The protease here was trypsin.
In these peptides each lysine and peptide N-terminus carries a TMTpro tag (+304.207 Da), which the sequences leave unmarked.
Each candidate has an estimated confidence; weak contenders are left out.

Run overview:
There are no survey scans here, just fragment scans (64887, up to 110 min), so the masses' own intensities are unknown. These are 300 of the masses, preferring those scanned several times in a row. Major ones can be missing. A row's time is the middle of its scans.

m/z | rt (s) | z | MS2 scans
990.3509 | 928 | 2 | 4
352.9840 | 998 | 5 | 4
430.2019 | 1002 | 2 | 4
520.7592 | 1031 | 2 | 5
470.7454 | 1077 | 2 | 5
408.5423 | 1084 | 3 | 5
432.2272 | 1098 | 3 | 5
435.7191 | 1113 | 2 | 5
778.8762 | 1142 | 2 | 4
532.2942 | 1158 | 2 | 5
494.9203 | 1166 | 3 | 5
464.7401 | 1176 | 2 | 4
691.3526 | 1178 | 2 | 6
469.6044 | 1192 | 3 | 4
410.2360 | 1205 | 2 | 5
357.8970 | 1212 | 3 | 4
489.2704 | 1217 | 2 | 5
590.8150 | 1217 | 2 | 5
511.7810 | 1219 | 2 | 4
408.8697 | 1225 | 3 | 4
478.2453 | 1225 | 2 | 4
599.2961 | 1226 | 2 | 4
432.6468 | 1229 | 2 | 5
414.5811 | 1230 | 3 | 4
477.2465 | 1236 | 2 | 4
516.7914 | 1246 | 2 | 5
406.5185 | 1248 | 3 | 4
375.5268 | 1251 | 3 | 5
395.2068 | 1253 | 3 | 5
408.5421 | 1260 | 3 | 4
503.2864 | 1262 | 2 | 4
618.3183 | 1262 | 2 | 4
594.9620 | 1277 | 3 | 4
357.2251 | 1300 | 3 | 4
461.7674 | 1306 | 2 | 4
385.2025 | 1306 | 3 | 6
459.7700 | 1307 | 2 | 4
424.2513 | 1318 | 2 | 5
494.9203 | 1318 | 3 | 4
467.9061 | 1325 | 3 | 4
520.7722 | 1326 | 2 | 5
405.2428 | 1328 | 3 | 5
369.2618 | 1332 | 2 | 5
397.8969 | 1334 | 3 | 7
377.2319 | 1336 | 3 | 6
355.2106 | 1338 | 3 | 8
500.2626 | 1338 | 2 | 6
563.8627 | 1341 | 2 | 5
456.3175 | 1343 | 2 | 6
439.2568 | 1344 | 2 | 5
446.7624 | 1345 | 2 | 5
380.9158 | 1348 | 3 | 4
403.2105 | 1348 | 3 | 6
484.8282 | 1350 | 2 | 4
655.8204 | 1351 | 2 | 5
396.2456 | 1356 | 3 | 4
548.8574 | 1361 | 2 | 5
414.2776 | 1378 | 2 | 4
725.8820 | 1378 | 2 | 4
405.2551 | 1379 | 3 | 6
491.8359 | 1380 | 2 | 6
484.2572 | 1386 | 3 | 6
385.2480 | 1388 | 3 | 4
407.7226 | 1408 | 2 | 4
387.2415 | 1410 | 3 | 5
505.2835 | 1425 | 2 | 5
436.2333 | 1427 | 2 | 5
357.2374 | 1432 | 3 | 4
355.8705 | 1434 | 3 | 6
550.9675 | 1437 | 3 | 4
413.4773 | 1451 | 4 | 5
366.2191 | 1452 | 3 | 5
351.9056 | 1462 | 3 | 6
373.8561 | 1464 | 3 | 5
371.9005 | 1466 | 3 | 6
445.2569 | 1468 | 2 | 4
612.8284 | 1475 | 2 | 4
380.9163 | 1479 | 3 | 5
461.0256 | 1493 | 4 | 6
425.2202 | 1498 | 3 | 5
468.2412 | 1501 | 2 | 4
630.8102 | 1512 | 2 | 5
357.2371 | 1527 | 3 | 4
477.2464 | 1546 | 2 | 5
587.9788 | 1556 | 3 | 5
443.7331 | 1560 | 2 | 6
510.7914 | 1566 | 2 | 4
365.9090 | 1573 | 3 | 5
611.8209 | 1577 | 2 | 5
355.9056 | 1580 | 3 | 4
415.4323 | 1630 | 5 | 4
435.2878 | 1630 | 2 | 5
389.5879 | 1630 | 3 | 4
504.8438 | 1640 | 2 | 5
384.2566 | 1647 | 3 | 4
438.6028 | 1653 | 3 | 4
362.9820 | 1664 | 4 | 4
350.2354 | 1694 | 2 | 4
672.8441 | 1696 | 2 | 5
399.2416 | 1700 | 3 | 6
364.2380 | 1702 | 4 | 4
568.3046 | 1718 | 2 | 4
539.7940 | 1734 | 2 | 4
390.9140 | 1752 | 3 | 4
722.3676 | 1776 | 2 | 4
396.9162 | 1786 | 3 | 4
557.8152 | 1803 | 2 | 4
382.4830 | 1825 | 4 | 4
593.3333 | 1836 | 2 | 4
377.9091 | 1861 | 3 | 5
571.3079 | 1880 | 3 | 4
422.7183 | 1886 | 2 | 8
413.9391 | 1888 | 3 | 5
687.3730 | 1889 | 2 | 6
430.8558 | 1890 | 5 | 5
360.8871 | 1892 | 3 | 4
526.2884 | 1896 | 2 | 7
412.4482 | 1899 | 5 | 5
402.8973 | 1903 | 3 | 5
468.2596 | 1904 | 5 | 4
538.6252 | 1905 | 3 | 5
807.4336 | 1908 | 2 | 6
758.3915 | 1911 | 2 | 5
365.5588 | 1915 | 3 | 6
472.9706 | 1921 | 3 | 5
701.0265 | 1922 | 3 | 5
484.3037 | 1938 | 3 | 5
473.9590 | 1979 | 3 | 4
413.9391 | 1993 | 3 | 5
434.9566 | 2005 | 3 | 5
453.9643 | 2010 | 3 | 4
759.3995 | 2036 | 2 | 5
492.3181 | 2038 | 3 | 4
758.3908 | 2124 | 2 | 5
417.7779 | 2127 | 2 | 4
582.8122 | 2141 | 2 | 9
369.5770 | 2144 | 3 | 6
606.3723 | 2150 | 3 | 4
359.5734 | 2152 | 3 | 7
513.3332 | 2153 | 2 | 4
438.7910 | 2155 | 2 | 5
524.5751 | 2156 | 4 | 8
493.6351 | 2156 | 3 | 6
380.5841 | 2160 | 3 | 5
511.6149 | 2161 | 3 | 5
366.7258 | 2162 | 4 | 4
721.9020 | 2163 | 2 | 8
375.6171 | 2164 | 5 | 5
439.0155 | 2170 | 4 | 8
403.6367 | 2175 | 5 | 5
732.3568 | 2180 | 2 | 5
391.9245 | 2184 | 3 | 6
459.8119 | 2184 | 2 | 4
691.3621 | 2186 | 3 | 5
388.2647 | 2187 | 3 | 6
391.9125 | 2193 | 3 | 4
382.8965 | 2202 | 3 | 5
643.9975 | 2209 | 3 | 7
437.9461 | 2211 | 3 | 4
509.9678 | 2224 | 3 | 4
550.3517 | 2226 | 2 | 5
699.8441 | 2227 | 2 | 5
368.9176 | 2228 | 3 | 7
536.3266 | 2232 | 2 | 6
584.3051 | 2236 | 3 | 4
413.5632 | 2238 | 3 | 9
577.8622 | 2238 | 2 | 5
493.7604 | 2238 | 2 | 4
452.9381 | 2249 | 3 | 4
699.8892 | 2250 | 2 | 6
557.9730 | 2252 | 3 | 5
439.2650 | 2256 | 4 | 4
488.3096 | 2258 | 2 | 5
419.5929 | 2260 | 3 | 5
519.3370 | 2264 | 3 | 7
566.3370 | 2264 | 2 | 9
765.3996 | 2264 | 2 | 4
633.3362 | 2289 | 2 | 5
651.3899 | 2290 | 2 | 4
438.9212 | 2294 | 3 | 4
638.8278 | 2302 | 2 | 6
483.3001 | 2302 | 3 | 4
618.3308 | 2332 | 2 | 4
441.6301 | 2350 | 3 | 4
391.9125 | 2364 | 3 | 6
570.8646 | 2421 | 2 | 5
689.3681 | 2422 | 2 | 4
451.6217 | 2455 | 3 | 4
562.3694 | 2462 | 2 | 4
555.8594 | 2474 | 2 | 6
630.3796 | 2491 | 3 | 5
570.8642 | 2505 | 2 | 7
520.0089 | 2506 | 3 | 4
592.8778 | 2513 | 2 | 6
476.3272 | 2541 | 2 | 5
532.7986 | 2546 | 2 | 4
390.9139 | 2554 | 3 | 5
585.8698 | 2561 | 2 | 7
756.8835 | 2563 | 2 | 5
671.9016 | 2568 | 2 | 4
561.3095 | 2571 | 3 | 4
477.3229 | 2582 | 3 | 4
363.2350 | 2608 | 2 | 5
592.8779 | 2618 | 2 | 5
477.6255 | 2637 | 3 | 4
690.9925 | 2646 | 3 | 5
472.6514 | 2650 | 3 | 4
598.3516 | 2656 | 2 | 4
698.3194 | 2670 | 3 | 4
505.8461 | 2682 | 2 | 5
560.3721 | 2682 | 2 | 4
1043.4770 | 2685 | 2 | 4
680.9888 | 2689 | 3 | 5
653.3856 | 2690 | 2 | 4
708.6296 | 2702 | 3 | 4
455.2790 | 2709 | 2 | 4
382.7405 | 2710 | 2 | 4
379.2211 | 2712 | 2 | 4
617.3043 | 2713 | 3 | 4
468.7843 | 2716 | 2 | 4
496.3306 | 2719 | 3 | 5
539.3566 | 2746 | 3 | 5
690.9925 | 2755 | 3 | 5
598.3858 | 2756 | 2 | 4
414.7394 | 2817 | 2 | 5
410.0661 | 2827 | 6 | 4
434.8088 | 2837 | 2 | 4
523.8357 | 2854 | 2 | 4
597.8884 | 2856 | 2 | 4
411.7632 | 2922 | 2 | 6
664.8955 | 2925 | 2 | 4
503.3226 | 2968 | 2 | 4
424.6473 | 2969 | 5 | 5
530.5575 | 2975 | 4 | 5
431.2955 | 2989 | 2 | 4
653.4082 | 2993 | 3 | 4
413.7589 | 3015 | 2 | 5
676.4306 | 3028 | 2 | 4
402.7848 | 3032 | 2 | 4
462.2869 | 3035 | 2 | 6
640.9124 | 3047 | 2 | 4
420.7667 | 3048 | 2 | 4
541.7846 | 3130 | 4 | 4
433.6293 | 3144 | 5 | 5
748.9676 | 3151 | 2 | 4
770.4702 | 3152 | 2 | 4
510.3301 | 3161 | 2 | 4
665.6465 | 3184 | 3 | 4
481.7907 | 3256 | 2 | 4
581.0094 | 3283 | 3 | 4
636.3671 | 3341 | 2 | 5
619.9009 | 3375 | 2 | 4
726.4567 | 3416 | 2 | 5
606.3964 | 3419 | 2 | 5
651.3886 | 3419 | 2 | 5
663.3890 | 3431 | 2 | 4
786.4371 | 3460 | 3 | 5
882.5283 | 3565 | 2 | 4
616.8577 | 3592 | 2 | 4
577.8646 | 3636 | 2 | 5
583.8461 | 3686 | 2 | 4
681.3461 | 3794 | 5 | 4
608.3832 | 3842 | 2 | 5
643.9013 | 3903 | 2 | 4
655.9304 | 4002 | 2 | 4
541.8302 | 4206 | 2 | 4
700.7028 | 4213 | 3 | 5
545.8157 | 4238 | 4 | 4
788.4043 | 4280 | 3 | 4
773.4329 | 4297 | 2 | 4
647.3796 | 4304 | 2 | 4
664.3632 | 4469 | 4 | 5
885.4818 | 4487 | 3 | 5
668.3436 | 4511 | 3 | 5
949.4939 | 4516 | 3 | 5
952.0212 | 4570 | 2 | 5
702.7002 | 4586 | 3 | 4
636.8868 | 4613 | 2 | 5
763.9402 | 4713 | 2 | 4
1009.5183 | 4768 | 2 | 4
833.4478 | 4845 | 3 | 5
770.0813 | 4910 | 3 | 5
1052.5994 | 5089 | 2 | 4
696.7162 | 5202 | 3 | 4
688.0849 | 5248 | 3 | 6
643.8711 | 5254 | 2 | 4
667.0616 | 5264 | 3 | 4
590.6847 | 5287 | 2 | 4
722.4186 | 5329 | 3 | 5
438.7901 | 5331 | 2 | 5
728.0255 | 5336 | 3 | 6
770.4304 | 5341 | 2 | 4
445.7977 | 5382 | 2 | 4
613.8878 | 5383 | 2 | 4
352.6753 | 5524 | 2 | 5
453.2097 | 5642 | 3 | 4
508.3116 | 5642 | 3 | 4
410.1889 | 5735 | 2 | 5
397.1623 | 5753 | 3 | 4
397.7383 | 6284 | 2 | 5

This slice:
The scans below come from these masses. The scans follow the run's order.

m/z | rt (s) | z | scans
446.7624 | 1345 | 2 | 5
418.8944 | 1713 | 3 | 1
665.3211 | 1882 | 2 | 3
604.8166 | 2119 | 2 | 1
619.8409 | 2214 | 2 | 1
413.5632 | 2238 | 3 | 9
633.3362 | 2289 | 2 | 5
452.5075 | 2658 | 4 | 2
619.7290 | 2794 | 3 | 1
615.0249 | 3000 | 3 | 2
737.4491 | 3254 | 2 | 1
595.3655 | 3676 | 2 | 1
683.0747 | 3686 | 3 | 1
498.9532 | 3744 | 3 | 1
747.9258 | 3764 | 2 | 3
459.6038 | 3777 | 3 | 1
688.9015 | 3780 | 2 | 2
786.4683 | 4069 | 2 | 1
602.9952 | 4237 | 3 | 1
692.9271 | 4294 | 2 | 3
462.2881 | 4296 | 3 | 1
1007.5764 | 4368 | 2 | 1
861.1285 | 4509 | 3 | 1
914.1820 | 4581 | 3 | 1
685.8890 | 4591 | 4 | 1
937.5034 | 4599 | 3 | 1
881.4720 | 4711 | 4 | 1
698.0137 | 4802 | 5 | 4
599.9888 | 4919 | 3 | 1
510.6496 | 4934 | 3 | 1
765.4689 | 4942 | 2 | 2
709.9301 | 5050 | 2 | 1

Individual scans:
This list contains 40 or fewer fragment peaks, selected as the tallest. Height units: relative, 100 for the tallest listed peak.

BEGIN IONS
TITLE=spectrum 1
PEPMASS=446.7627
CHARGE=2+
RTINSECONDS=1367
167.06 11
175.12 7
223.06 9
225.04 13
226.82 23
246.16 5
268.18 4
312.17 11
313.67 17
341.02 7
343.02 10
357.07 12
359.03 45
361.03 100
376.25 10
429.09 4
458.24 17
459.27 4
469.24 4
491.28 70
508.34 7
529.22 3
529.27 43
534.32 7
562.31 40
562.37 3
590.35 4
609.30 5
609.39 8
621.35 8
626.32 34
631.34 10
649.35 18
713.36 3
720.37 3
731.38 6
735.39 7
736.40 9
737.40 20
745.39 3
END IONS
Ranking: no reliable match

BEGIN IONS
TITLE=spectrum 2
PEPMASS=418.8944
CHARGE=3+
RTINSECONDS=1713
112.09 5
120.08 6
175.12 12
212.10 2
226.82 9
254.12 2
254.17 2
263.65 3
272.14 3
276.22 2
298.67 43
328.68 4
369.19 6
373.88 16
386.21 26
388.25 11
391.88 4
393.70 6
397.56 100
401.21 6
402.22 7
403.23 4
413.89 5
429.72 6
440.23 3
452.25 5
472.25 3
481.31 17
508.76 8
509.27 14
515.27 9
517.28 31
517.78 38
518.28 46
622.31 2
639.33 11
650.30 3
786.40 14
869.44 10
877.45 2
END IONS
Ranking:
1) M[Oxidation]FNRPNR: firm
Fragment matches:
m/z 112.09: Imm-R-NH3
m/z 120.08: Imm-F
m/z 175.12: y1
m/z 272.14: y2-NH3
m/z 328.68: y5^2
m/z 369.19: y3-NH3
m/z 386.21: y3
m/z 393.70: y6-NH3^2
m/z 397.56: p-CH4SO^3
m/z 402.22: y6^2
m/z 452.25: b1
m/z 639.33: y5-NH3
m/z 786.40: y6-NH3

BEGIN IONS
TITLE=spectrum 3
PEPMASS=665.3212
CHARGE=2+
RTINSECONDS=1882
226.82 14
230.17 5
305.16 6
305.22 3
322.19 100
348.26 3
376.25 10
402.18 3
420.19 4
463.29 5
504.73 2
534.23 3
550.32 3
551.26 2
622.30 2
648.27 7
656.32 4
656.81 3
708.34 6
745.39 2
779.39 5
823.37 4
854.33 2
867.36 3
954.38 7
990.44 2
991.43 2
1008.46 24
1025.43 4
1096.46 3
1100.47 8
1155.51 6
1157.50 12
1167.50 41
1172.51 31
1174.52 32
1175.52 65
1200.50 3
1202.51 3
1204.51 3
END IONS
Ranking:
1) ASSDNNDFR: firm
Fragment matches:
m/z 305.16: y2-NH3
m/z 305.22: whole tag
m/z 322.19: y2
m/z 348.26: a1
m/z 376.25: b1
m/z 420.19: y3-NH3
m/z 463.29: b2
m/z 534.23: y4-NH3
m/z 550.32: b3
m/z 551.26: y4
m/z 648.27: y5-NH3
m/z 656.32: p-H2O^2
m/z 656.81: p-NH3^2
m/z 779.39: b5
m/z 867.36: y7
m/z 990.44: b7-H2O
m/z 991.43: b7-NH3
m/z 1008.46: b7

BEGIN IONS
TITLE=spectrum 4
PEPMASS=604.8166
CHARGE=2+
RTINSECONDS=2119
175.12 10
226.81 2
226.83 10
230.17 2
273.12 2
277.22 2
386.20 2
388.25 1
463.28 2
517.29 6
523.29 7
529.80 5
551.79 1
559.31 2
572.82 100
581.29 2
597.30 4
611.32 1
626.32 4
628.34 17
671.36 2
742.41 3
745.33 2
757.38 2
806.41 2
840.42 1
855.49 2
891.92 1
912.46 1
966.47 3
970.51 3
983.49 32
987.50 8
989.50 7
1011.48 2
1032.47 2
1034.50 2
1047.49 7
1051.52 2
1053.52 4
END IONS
Ranking:
1) M[Oxidation]EPGALDR: good
Fragment matches:
m/z 175.12: y1
m/z 273.12: y2-NH3
m/z 386.20: y3-NH3
m/z 517.29: b2-CH4SO
m/z 572.82: p-CH4SO^2
m/z 581.29: b2
m/z 611.32: y6-NH3
m/z 628.34: y6
m/z 671.36: b4-CH4SO
m/z 742.41: b5-CH4SO
m/z 757.38: y7
m/z 806.41: b5
m/z 855.49: b6-CH4SO
m/z 970.51: b7-CH4SO
m/z 1034.50: b7

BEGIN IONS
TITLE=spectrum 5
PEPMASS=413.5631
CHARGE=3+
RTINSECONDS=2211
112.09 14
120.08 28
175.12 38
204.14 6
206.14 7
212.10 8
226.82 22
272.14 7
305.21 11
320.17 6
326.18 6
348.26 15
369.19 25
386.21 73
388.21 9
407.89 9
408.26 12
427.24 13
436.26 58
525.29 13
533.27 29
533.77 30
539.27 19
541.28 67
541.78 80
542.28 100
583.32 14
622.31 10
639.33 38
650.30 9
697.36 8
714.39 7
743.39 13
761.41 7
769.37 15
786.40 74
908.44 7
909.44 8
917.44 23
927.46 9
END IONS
Relative to scan 2, the neutral mass is about 15.99 Da lighter. The peaks in common include scan 2's y1 and y3. Shifted by that mass: scan 2's b1 to 436.26.
Ranking:
1) MFNRPNR: firm
Fragment matches:
m/z 112.09: Imm-R-NH3
m/z 120.08: Imm-F
m/z 175.12: y1
m/z 212.10: int PN
m/z 272.14: y2-NH3
m/z 305.21: whole tag
m/z 320.17: y5-NH3^2
m/z 369.19: y3-NH3
m/z 386.21: y3
m/z 407.89: p-NH3^3
m/z 408.26: a1
m/z 427.24: b4^2
m/z 436.26: b1
m/z 525.29: y4-NH3
m/z 583.32: b2
m/z 639.33: y5-NH3
m/z 697.36: b3
m/z 786.40: y6-NH3

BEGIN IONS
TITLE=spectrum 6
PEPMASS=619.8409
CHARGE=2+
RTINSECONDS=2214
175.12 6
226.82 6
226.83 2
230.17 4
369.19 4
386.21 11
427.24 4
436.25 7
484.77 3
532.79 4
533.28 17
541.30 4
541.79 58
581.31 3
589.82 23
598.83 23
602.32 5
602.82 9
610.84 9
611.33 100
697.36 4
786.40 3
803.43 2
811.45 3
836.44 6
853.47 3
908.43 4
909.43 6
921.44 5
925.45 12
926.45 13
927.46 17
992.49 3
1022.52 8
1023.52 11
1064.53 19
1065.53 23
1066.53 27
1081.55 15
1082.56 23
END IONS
Same neutral mass as scan 5, in a different charge state and at about the same time. Shared peaks include that scan's b1, b4^2, y1 and y3.
Ranking:
1) MFNRPNR: good
Fragment matches:
m/z 175.12: y1
m/z 369.19: y3-NH3
m/z 386.21: y3
m/z 427.24: b4^2
m/z 436.25: b1
m/z 532.79: b6^2
m/z 610.84: p-H2O^2
m/z 611.33: p-NH3^2
m/z 786.40: y6-NH3
m/z 803.43: y6
m/z 836.44: b4-NH3
m/z 853.47: b4

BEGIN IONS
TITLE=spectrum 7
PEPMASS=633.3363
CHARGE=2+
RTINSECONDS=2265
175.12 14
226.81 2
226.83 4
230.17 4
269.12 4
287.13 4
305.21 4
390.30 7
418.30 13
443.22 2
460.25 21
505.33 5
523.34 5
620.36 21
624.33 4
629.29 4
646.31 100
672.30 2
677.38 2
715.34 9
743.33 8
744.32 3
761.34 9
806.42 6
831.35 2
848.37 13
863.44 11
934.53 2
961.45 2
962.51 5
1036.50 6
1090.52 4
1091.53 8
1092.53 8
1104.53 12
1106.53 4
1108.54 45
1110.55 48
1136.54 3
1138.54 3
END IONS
Ranking:
1) ISN[Deamidated]GEGVER: firm
Fragment matches:
m/z 175.12: y1
m/z 287.13: y2-NH3
m/z 305.21: whole tag
m/z 390.30: a1
m/z 418.30: b1
m/z 443.22: y4-NH3
m/z 460.25: y4
m/z 505.33: b2
m/z 620.36: b3
m/z 624.33: p-H2O^2
m/z 629.29: y6-NH3
m/z 646.31: y6
m/z 677.38: b4
m/z 743.33: y7-H2O
m/z 744.32: y7-NH3
m/z 761.34: y7
m/z 806.42: b5
m/z 831.35: y8-NH3
m/z 848.37: y8
m/z 863.44: b6
m/z 962.51: b7

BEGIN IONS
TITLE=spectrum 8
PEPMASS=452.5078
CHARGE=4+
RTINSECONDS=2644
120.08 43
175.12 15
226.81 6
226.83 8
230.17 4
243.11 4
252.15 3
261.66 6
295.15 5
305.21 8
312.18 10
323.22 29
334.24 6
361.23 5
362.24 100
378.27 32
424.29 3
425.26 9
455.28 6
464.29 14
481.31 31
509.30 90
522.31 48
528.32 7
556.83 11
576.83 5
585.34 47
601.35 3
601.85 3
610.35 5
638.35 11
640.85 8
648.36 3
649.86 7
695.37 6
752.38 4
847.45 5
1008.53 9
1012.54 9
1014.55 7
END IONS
Ranking:
1) GFEAGKYRDR: good
Fragment matches:
m/z 120.08: Imm-F
m/z 175.12: y1
m/z 305.21: whole tag
m/z 334.24: a1
m/z 362.24: b1
m/z 481.31: a2
m/z 509.30: b2
m/z 576.83: y7-NH3^2
m/z 585.34: y7^2
m/z 610.35: a3
m/z 638.35: b3
m/z 640.85: y8-H2O^2
m/z 649.86: y8^2

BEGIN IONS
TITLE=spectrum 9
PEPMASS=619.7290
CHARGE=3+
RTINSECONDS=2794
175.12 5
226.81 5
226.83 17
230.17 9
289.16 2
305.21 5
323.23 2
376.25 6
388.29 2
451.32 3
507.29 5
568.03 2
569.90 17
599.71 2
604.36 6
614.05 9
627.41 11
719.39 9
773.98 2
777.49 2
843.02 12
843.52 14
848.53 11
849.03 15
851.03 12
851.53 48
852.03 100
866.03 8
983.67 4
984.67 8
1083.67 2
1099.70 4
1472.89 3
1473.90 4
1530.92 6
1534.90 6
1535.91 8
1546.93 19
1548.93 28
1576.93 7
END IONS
Ranking:
1) ALDDVKKR: good
Fragment matches:
m/z 175.12: y1
m/z 305.21: whole tag
m/z 376.25: b1
m/z 569.90: y4^2
m/z 604.36: b3
m/z 614.05: p-NH3^3
m/z 627.41: y5^2
m/z 719.39: b4

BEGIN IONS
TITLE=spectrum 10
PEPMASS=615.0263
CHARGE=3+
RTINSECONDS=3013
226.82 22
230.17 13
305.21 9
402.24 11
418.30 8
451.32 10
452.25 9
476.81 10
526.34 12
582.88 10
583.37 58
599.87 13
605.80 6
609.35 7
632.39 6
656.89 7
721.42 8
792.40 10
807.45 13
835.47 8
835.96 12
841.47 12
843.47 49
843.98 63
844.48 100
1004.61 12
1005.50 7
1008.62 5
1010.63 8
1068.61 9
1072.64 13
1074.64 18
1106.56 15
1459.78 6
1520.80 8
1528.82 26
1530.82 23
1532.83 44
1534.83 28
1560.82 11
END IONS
Ranking:
1) KTNVFNEQVR: good
Fragment matches:
m/z 305.21: whole tag
m/z 402.24: y3
m/z 476.81: b3^2
m/z 526.34: b4^2
m/z 599.87: b5^2
m/z 609.35: p-NH3^3
m/z 656.89: b6^2
m/z 721.42: b7^2
m/z 792.40: y6
m/z 1005.50: y8
m/z 1106.56: y9

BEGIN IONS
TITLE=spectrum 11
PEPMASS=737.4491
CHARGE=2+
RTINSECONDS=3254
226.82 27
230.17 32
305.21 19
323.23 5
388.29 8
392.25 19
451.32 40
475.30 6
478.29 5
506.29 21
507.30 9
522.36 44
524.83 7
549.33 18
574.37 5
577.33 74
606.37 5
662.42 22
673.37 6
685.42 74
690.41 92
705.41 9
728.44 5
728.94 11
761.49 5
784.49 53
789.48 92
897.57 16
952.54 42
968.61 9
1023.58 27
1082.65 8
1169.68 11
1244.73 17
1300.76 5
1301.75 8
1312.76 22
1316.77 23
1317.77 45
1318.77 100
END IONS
Ranking:
1) SNAIVYAK: firm
Fragment matches:
m/z 305.21: whole tag
m/z 392.25: b1
m/z 451.32: y1
m/z 478.29: a2
m/z 506.29: b2
m/z 522.36: y2
m/z 549.33: a3
m/z 577.33: b3
m/z 662.42: a4
m/z 685.42: y3
m/z 690.41: b4
m/z 728.44: p-H2O^2
m/z 728.94: p-NH3^2
m/z 761.49: a5
m/z 784.49: y4
m/z 789.48: b5
m/z 897.57: y5
m/z 952.54: b6
m/z 968.61: y6
m/z 1023.58: b7
m/z 1082.65: y7

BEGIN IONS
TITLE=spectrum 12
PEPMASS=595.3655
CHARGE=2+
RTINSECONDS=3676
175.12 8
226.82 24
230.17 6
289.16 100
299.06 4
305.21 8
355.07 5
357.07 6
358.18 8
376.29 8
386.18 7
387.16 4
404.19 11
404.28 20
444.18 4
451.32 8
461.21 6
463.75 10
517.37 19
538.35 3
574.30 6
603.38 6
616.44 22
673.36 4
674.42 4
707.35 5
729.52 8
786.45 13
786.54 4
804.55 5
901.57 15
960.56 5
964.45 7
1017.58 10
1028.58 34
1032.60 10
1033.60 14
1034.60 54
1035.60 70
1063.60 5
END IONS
Ranking:
1) VLVIGN[Deamidated]GGR: firm
Fragment matches:
m/z 175.12: y1
m/z 289.16: y3
m/z 305.21: whole tag
m/z 376.29: a1
m/z 386.18: y4-H2O
m/z 387.16: y4-NH3
m/z 404.19: y4
m/z 404.28: b1
m/z 444.18: y5-NH3
m/z 461.21: y5
m/z 517.37: b2
m/z 574.30: y6
m/z 616.44: b3
m/z 673.36: y7
m/z 729.52: b4
m/z 786.45: y8
m/z 786.54: b5
m/z 901.57: b6

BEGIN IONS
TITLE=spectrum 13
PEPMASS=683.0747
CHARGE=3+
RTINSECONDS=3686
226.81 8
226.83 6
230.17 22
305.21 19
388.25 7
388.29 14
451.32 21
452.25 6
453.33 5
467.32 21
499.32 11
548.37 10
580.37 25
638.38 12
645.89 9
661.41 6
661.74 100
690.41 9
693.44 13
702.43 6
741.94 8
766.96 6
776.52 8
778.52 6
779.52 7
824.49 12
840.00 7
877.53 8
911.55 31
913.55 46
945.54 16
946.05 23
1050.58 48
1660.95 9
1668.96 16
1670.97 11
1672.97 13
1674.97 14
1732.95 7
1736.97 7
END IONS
Ranking:
1) M[Oxidation]LKPEMIEK: firm
Fragment matches:
m/z 305.21: whole tag
m/z 451.32: y1
m/z 452.25: b1
m/z 499.32: b3^2
m/z 580.37: y2
m/z 661.74: p-CH4SO^3
m/z 693.44: y3
m/z 741.94: y7^2
m/z 824.49: y4
m/z 1050.58: y6

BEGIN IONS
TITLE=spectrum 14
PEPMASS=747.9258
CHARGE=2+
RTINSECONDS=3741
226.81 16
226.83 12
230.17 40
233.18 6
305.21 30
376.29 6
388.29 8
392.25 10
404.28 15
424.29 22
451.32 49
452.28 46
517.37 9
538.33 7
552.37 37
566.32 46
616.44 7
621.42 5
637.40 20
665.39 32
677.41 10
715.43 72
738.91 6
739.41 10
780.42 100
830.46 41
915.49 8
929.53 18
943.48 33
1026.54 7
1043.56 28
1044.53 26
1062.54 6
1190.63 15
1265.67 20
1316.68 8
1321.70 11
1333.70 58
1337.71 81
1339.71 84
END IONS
Ranking:
1) FNVDYTK: firm
Fragment matches:
m/z 305.21: whole tag
m/z 424.29: a1
m/z 451.32: y1
m/z 452.28: b1
m/z 538.33: a2
m/z 552.37: y2
m/z 566.32: b2
m/z 637.40: a3
m/z 665.39: b3
m/z 715.43: y3
m/z 738.91: p-H2O^2
m/z 739.41: p-NH3^2
m/z 780.42: b4
m/z 830.46: y4
m/z 915.49: a5
m/z 929.53: y5
m/z 943.48: b5
m/z 1043.56: y6
m/z 1044.53: b6

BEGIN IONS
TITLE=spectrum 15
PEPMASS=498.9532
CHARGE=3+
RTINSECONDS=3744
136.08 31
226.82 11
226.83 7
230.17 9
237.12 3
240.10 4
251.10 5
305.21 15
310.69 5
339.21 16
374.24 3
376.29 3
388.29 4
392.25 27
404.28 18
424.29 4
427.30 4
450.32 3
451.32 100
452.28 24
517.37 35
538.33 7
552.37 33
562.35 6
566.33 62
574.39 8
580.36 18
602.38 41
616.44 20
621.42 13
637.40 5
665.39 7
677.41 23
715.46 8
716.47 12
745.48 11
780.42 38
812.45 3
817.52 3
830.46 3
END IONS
Same neutral mass as scan 14, at another charge and at about the same time. The peaks in common include that scan's b1, b2, b3, b4, y1, y2 and y4.
Ranking:
1) FNVDYTK: firm
Fragment matches:
m/z 136.08: Imm-Y
m/z 305.21: whole tag
m/z 424.29: a1
m/z 451.32: y1
m/z 452.28: b1
m/z 538.33: a2
m/z 552.37: y2
m/z 566.33: b2
m/z 637.40: a3
m/z 665.39: b3
m/z 780.42: b4
m/z 812.45: y4-H2O
m/z 830.46: y4

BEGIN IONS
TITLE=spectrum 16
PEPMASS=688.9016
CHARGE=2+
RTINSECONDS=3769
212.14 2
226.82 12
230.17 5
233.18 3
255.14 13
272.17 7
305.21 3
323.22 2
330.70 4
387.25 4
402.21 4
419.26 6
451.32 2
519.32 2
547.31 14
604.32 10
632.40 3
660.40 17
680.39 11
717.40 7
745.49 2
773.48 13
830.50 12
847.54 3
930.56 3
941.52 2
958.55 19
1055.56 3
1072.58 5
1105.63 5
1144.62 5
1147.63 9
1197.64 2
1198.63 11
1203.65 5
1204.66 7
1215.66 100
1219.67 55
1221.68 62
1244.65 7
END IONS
Ranking:
1) NQLIGQFPR: firm
Fragment matches:
m/z 255.14: y2-NH3
m/z 272.17: y2
m/z 305.21: whole tag
m/z 402.21: y3-NH3
m/z 419.26: b1
m/z 519.32: a2
m/z 547.31: b2
m/z 604.32: y5
m/z 632.40: a3
m/z 660.40: b3
m/z 680.39: p-NH3^2
m/z 717.40: y6
m/z 745.49: a4
m/z 773.48: b4
m/z 830.50: b5
m/z 930.56: a6
m/z 941.52: b6-NH3
m/z 958.55: b6
m/z 1105.63: b7

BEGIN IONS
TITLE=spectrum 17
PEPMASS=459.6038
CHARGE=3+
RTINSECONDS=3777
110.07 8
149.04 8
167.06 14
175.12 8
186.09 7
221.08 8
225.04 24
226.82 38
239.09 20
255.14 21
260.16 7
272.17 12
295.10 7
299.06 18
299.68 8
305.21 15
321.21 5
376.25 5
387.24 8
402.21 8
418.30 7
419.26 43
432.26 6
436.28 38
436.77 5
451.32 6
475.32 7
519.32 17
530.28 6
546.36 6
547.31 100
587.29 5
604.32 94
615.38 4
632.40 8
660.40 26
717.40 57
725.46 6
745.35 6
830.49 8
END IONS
Same neutral mass as scan 16, in a different charge state and at about the same time. The peaks in common include scan 16's b1, b2, b3, y2, y5 and y6.
Ranking:
1) NQLIGQFPR: firm
Fragment matches:
m/z 175.12: y1
m/z 186.09: int GQ
m/z 255.14: y2-NH3
m/z 272.17: y2
m/z 305.21: whole tag
m/z 402.21: y3-NH3
m/z 419.26: b1
m/z 519.32: a2
m/z 530.28: b2-NH3
m/z 547.31: b2
m/z 587.29: y5-NH3
m/z 604.32: y5
m/z 632.40: a3
m/z 660.40: b3
m/z 717.40: y6

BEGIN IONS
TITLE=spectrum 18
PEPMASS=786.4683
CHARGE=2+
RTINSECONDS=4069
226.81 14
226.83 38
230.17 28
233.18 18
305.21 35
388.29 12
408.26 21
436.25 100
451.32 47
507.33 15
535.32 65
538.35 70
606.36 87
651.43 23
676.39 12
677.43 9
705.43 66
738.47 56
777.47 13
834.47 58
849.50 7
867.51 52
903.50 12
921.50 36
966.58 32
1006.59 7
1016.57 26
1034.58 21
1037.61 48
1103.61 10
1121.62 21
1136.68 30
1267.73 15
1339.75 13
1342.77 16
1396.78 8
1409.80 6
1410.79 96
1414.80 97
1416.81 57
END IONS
Ranking:
1) MVAVESLSK: firm
Fragment matches:
m/z 305.21: whole tag
m/z 408.26: a1
m/z 436.25: b1
m/z 451.32: y1
m/z 507.33: a2
m/z 535.32: b2
m/z 538.35: y2
m/z 606.36: b3
m/z 651.43: y3
m/z 677.43: a4
m/z 705.43: b4
m/z 738.47: y4
m/z 777.47: p-H2O^2
m/z 834.47: b5
m/z 849.50: y5-H2O
m/z 867.51: y5
m/z 903.50: b6-H2O
m/z 921.50: b6
m/z 966.58: y6
m/z 1006.59: a7
m/z 1016.57: b7-H2O
m/z 1034.58: b7
m/z 1037.61: y7
m/z 1103.61: b8-H2O
m/z 1121.62: b8
m/z 1136.68: y8

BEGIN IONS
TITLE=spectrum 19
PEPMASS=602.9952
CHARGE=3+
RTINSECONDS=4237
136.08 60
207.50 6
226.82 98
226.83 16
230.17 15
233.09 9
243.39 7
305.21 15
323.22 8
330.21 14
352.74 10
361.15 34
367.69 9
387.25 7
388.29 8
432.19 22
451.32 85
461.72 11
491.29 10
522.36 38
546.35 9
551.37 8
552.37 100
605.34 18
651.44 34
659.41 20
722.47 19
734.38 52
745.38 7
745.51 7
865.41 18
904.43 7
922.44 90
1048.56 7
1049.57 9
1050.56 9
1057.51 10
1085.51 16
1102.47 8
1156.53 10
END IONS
Ranking:
1) WNEMGYAVTK: firm
Fragment matches:
m/z 136.08: Imm-Y
m/z 305.21: whole tag
m/z 352.74: y4-H2O^2
m/z 451.32: y1
m/z 491.29: b1
m/z 552.37: y2
m/z 605.34: b2
m/z 651.44: y3
m/z 722.47: y4
m/z 734.38: b3
m/z 865.41: b4
m/z 904.43: b5-H2O
m/z 922.44: b5
m/z 1057.51: a6
m/z 1085.51: b6
m/z 1156.53: b7

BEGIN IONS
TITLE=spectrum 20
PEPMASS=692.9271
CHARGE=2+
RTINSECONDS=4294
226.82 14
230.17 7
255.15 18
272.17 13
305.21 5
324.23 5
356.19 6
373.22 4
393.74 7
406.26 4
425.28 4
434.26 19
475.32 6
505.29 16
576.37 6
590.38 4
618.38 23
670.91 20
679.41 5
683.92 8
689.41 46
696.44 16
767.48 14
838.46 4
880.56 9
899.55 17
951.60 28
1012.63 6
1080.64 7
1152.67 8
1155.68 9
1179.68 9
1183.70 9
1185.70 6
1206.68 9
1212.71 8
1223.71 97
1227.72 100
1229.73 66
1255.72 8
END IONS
Ranking:
1) EAIAPLLTPR: firm
Fragment matches:
m/z 255.15: y2-NH3
m/z 272.17: y2
m/z 305.21: whole tag
m/z 324.23: int PLL
m/z 356.19: y3-NH3
m/z 373.22: y3
m/z 406.26: a1
m/z 425.28: int PLLT
m/z 434.26: b1
m/z 505.29: b2
m/z 590.38: a3
m/z 618.38: b3
m/z 679.41: y6-NH3
m/z 683.92: p-H2O^2
m/z 689.41: b4
m/z 696.44: y6
m/z 767.48: y7
m/z 880.56: y8
m/z 899.55: b6
m/z 951.60: y9
m/z 1012.63: b7

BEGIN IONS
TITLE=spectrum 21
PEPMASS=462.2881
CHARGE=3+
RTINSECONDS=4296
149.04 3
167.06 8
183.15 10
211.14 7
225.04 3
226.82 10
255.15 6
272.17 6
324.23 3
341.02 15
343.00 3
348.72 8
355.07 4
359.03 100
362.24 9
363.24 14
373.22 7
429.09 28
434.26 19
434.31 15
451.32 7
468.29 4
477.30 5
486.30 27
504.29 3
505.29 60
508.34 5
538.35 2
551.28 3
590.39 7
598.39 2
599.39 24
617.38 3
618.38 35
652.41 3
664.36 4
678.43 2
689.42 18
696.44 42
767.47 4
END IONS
The same neutral mass as scan 20, in a different charge state and at about the same time. The peaks in common include scan 20's b1, b2, b3, b4, y2, y3, y6 and y7.
Ranking:
1) EAIAPLLTPR: firm
Fragment matches:
m/z 183.15: int PL-CO
m/z 211.14: int PL
m/z 255.15: y2-NH3
m/z 272.17: y2
m/z 324.23: int PLL
m/z 348.72: y6^2
m/z 373.22: y3
m/z 434.26: b1
m/z 468.29: y4-H2O
m/z 477.30: a2
m/z 486.30: y4
m/z 505.29: b2
m/z 599.39: y5
m/z 618.38: b3
m/z 678.43: y6-H2O
m/z 689.42: b4
m/z 696.44: y6
m/z 767.47: y7

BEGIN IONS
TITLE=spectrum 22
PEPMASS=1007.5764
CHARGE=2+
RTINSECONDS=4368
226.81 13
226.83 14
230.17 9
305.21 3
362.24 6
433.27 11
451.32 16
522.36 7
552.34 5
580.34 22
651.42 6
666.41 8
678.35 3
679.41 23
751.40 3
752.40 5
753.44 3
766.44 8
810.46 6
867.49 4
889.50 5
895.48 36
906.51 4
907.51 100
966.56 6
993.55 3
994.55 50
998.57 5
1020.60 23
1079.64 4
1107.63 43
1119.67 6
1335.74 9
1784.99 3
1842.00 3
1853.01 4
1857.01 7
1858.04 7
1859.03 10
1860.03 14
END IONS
Ranking:
1) GAFVSEVLPGSGSAK: firm
Fragment matches:
m/z 305.21: whole tag
m/z 362.24: b1
m/z 433.27: b2
m/z 451.32: y1
m/z 522.36: y2
m/z 552.34: a3
m/z 580.34: b3
m/z 651.42: a4
m/z 666.41: y4
m/z 679.41: b4
m/z 753.44: y5
m/z 766.44: b5
m/z 810.46: y6
m/z 867.49: a6
m/z 889.50: y7-H2O
m/z 895.48: b6
m/z 907.51: y7
m/z 966.56: a7
m/z 994.55: b7
m/z 998.57: p-H2O^2
m/z 1020.60: y8
m/z 1079.64: a8
m/z 1107.63: b8
m/z 1119.67: y9
m/z 1335.74: y11

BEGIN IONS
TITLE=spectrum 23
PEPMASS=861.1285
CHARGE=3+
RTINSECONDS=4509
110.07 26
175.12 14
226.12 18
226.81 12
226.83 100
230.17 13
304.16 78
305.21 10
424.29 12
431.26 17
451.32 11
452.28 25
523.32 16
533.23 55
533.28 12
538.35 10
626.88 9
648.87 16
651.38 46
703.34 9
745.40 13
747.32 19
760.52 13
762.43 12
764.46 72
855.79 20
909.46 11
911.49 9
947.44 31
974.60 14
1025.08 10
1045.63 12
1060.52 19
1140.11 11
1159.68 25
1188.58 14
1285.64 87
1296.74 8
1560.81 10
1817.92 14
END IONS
Ranking:
1) FAQLPLANHPQITVVDGGDER: firm
Fragment matches:
m/z 110.07: Imm-H
m/z 175.12: y1
m/z 226.12: int PQ
m/z 304.16: y2
m/z 305.21: whole tag
m/z 424.29: a1
m/z 452.28: b1
m/z 523.32: b2
m/z 533.23: y5
m/z 533.28: int PLANH
m/z 648.87: b9^2
m/z 651.38: b3
m/z 703.34: y13-NH3^2
m/z 747.32: y7
m/z 764.46: b4
m/z 909.46: y17^2
m/z 947.44: y9
m/z 974.60: b6
m/z 1025.08: b16^2
m/z 1045.63: b7
m/z 1060.52: y10
m/z 1159.68: b8
m/z 1188.58: y11
m/z 1285.64: y12
m/z 1296.74: b9
m/z 1817.92: y17

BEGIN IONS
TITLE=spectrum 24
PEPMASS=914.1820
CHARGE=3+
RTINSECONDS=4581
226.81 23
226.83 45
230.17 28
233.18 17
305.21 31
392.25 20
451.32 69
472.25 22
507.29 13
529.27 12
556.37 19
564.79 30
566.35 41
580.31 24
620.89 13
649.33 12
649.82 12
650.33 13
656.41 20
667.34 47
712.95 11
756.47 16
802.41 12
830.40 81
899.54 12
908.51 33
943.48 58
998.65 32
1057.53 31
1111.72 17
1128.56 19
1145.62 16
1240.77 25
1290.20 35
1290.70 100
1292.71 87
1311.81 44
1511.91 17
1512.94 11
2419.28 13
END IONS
Ranking:
1) SGMSYINATSIAEIKDK: firm
Fragment matches:
m/z 305.21: whole tag
m/z 392.25: b1
m/z 451.32: y1
m/z 556.37: y4^2
m/z 566.35: y2
m/z 580.31: b3
m/z 620.89: y5^2
m/z 649.33: b4-H2O
m/z 656.41: y6^2
m/z 667.34: b4
m/z 712.95: y7^2
m/z 756.47: y8^2
m/z 802.41: a5
m/z 830.40: b5
m/z 899.54: y11^2
m/z 908.51: p-NH3^3
m/z 943.48: b6
m/z 998.65: y3
m/z 1057.53: b7
m/z 1111.72: y4
m/z 1128.56: b8
m/z 1145.62: b16^2
m/z 1240.77: y5
m/z 1311.81: y6

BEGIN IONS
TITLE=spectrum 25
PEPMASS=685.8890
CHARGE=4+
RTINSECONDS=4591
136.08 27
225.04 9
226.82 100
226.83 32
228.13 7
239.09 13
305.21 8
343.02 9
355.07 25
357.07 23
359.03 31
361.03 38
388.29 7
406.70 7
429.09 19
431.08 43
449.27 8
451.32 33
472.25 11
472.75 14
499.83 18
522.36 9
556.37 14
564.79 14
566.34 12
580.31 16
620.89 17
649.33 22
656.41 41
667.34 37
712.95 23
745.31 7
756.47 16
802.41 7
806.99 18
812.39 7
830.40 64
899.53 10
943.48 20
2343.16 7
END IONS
The same neutral mass as scan 24, at another charge and at about the same time. Shared peaks include that scan's y1, y2, y4^2, y5^2, y6^2, y7^2, y8^2 and y11^2.
Ranking:
1) SGMSYINATSIAEIKDK: firm
Fragment matches:
m/z 136.08: Imm-Y
m/z 228.13: int IN
m/z 305.21: whole tag
m/z 449.27: b2
m/z 451.32: y1
m/z 499.83: y3^2
m/z 556.37: y4^2
m/z 566.34: y2
m/z 580.31: b3
m/z 620.89: y5^2
m/z 649.33: b4-H2O
m/z 656.41: y6^2
m/z 667.34: b4
m/z 712.95: y7^2
m/z 756.47: y8^2
m/z 802.41: a5
m/z 806.99: y9^2
m/z 812.39: b5-H2O
m/z 830.40: b5
m/z 899.53: y11^2
m/z 943.48: b6

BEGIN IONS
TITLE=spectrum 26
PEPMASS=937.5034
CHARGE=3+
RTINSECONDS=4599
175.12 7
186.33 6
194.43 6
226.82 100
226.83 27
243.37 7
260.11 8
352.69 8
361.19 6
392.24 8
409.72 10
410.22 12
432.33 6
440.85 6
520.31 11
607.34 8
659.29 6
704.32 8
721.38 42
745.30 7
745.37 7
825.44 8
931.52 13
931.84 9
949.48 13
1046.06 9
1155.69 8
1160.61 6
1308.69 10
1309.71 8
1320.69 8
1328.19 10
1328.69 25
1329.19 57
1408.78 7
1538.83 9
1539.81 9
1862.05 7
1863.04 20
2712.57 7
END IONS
Ranking:
1) SQSNPMPIIMVTAKGEEVDR: good
Fragment matches:
m/z 175.12: y1
m/z 392.24: b1
m/z 520.31: b2
m/z 607.34: b3
m/z 704.32: y6
m/z 721.38: b4
m/z 931.52: y14^2
m/z 931.84: p-NH3^3
m/z 949.48: b6
m/z 1308.69: y9
m/z 1309.71: b19-H2O^2
m/z 1538.83: y11
m/z 1862.05: y14

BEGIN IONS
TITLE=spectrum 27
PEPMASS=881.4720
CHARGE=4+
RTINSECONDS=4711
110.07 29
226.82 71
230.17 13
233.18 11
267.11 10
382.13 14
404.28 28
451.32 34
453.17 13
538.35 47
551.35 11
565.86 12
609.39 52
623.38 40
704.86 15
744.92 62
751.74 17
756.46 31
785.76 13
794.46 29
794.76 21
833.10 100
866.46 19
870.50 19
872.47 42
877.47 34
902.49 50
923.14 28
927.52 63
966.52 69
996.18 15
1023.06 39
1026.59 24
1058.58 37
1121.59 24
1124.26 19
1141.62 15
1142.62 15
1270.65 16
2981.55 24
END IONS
Ranking:
1) VFFKDQDVTDQIAHEDVGNFASK: firm
Fragment matches:
m/z 110.07: Imm-H
m/z 267.11: int HE
m/z 382.13: int HED
m/z 404.28: b1
m/z 451.32: y1
m/z 453.17: int AHED
m/z 538.35: y2
m/z 551.35: b2
m/z 565.86: b4^2
m/z 609.39: y3
m/z 623.38: b5^2
m/z 744.92: b7^2
m/z 751.74: b14^3
m/z 756.46: y4
m/z 794.46: b8^2
m/z 794.76: b15^3
m/z 833.10: b16^3
m/z 870.50: y5
m/z 902.49: b10^2
m/z 923.14: b19^3
m/z 927.52: y6
m/z 966.52: b11^2
m/z 1023.06: b12^2
m/z 1026.59: y7
m/z 1058.58: b13^2
m/z 1141.62: y8
m/z 1142.62: y8+i
m/z 1270.65: y9

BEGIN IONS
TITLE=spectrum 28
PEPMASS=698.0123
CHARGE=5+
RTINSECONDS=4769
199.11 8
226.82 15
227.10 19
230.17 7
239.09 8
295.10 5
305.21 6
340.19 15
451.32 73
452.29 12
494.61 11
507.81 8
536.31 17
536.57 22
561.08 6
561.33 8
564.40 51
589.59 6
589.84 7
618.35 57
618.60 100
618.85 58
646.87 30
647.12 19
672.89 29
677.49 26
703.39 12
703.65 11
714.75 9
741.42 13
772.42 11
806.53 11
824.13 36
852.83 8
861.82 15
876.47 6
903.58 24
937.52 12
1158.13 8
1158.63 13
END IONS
Ranking:
1) LSKEYDHIKDVNDLPELLK: firm
Fragment matches:
m/z 305.21: whole tag
m/z 340.19: int LPE
m/z 451.32: y1
m/z 452.29: y5^2
m/z 494.61: b7^3
m/z 564.40: y2
m/z 672.89: b6^2
m/z 677.49: y3
m/z 714.75: b10^3
m/z 741.42: b7^2
m/z 806.53: y4
m/z 824.13: b13^3
m/z 861.82: b14^3
m/z 903.58: y5

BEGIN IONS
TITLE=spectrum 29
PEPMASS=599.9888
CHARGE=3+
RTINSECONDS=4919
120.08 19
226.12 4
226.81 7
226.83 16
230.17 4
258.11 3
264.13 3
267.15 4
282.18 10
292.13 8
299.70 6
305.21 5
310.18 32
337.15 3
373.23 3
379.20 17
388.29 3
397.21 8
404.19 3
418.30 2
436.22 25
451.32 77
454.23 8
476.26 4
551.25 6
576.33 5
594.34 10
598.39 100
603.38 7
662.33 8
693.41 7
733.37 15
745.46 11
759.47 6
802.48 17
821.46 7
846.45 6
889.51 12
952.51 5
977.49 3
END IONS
Ranking:
1) TTSVQMIAGELGMR: good
Fragment matches:
m/z 305.21: whole tag
m/z 476.26: y4
m/z 576.33: b3-H2O
m/z 594.34: b3
m/z 662.33: y6
m/z 693.41: b4
m/z 733.37: y7
m/z 821.46: b5
m/z 846.45: y8
m/z 952.51: b6
m/z 977.49: y9

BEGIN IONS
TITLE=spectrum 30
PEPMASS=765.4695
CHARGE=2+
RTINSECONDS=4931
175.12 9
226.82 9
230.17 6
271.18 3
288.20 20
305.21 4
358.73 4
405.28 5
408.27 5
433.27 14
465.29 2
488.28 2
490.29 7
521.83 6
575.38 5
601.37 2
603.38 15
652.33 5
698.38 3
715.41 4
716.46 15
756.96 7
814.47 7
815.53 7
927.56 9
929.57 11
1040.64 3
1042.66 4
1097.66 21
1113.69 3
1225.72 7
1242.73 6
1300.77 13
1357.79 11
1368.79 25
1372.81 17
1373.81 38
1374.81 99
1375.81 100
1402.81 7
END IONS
Ranking:
1) QGIIVNLAELR: firm
Fragment matches:
m/z 175.12: y1
m/z 271.18: y2-NH3
m/z 288.20: y2
m/z 305.21: whole tag
m/z 405.28: a1
m/z 433.27: b1
m/z 488.28: y4
m/z 490.29: b2
m/z 575.38: a3
m/z 601.37: y5
m/z 603.38: b3
m/z 698.38: y6-NH3
m/z 715.41: y6
m/z 716.46: b4
m/z 756.96: p-NH3^2
m/z 814.47: y7
m/z 815.53: b5
m/z 927.56: y8
m/z 929.57: b6
m/z 1040.64: y9
m/z 1042.66: b7
m/z 1097.66: y10
m/z 1113.69: b8
m/z 1242.73: b9

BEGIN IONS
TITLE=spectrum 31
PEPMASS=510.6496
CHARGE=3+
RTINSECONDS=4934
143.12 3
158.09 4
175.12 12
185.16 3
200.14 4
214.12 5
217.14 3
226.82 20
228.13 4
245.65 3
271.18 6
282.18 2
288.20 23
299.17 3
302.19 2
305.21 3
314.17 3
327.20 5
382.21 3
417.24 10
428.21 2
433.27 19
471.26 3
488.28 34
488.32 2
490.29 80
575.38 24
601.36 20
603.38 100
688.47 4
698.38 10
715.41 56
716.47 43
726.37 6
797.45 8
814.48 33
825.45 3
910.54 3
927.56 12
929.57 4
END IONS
The same neutral mass as scan 30, in a different charge state and at about the same time. Shared peaks include that scan's b6, y1, y2, y4, y5, y6, y7 and y8.
Ranking:
1) QGIIVNLAELR: firm
Fragment matches:
m/z 158.09: y1-NH3
m/z 175.12: y1
m/z 200.14: int NL-CO
m/z 214.12: int VN
m/z 228.13: int NL
m/z 271.18: y2-NH3
m/z 288.20: y2
m/z 299.17: int NLA
m/z 305.21: whole tag
m/z 314.17: int LAE
m/z 327.20: int IVN
m/z 417.24: y3
m/z 428.21: int NLAE
m/z 433.27: b1
m/z 471.26: y4-NH3
m/z 488.28: y4
m/z 490.29: b2
m/z 575.38: a3
m/z 601.36: y5
m/z 603.38: b3
m/z 688.47: a4
m/z 698.38: y6-NH3
m/z 715.41: y6
m/z 716.47: b4
m/z 797.45: y7-NH3
m/z 814.48: y7
m/z 910.54: y8-NH3
m/z 927.56: y8
m/z 929.57: b6

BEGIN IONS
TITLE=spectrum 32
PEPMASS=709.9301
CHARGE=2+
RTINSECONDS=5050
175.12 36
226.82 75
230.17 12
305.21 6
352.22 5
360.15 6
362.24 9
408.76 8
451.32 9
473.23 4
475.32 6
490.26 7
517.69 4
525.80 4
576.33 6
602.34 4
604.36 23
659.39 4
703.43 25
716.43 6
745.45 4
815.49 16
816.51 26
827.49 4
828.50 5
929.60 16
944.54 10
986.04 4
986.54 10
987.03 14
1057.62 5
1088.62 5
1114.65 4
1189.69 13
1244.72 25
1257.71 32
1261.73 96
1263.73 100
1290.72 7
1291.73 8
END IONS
Ranking:
1) GIEVLLLSDR: firm
Fragment matches:
m/z 175.12: y1
m/z 305.21: whole tag
m/z 360.15: y3-NH3
m/z 362.24: b1
m/z 473.23: y4-NH3
m/z 475.32: b2
m/z 490.26: y4
m/z 604.36: b3
m/z 703.43: b4
m/z 716.43: y6
m/z 815.49: y7
m/z 816.51: b5
m/z 929.60: b6
m/z 944.54: y8
m/z 1057.62: y9

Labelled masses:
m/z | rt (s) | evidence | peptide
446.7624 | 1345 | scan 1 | no label
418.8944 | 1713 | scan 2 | M[Oxidation]FNRPNR
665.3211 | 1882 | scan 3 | ASSDNNDFR
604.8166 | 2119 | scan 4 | M[Oxidation]EPGALDR
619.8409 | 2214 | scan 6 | MFNRPNR
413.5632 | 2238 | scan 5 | MFNRPNR
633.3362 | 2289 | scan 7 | ISN[Deamidated]GEGVER
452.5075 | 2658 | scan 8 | GFEAGKYRDR
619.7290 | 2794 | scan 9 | ALDDVKKR
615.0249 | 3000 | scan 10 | KTNVFNEQVR
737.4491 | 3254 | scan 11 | SNAIVYAK
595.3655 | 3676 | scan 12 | VLVIGN[Deamidated]GGR
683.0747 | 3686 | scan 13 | M[Oxidation]LKPEMIEK
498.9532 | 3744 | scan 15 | FNVDYTK
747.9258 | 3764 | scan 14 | FNVDYTK
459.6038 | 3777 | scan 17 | NQLIGQFPR
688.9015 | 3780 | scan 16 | NQLIGQFPR
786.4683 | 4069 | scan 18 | MVAVESLSK
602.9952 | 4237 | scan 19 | WNEMGYAVTK
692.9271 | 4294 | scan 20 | EAIAPLLTPR
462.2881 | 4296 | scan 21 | EAIAPLLTPR
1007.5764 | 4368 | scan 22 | GAFVSEVLPGSGSAK
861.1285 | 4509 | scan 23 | FAQLPLANHPQITVVDGGDER
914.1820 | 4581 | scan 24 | SGMSYINATSIAEIKDK
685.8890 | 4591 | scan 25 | SGMSYINATSIAEIKDK
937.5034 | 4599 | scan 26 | SQSNPMPIIMVTAKGEEVDR
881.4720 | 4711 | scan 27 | VFFKDQDVTDQIAHEDVGNFASK
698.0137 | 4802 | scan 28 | LSKEYDHIKDVNDLPELLK
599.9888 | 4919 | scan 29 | TTSVQMIAGELGMR
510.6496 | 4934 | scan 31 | QGIIVNLAELR
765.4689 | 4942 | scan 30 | QGIIVNLAELR
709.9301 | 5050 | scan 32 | GIEVLLLSDR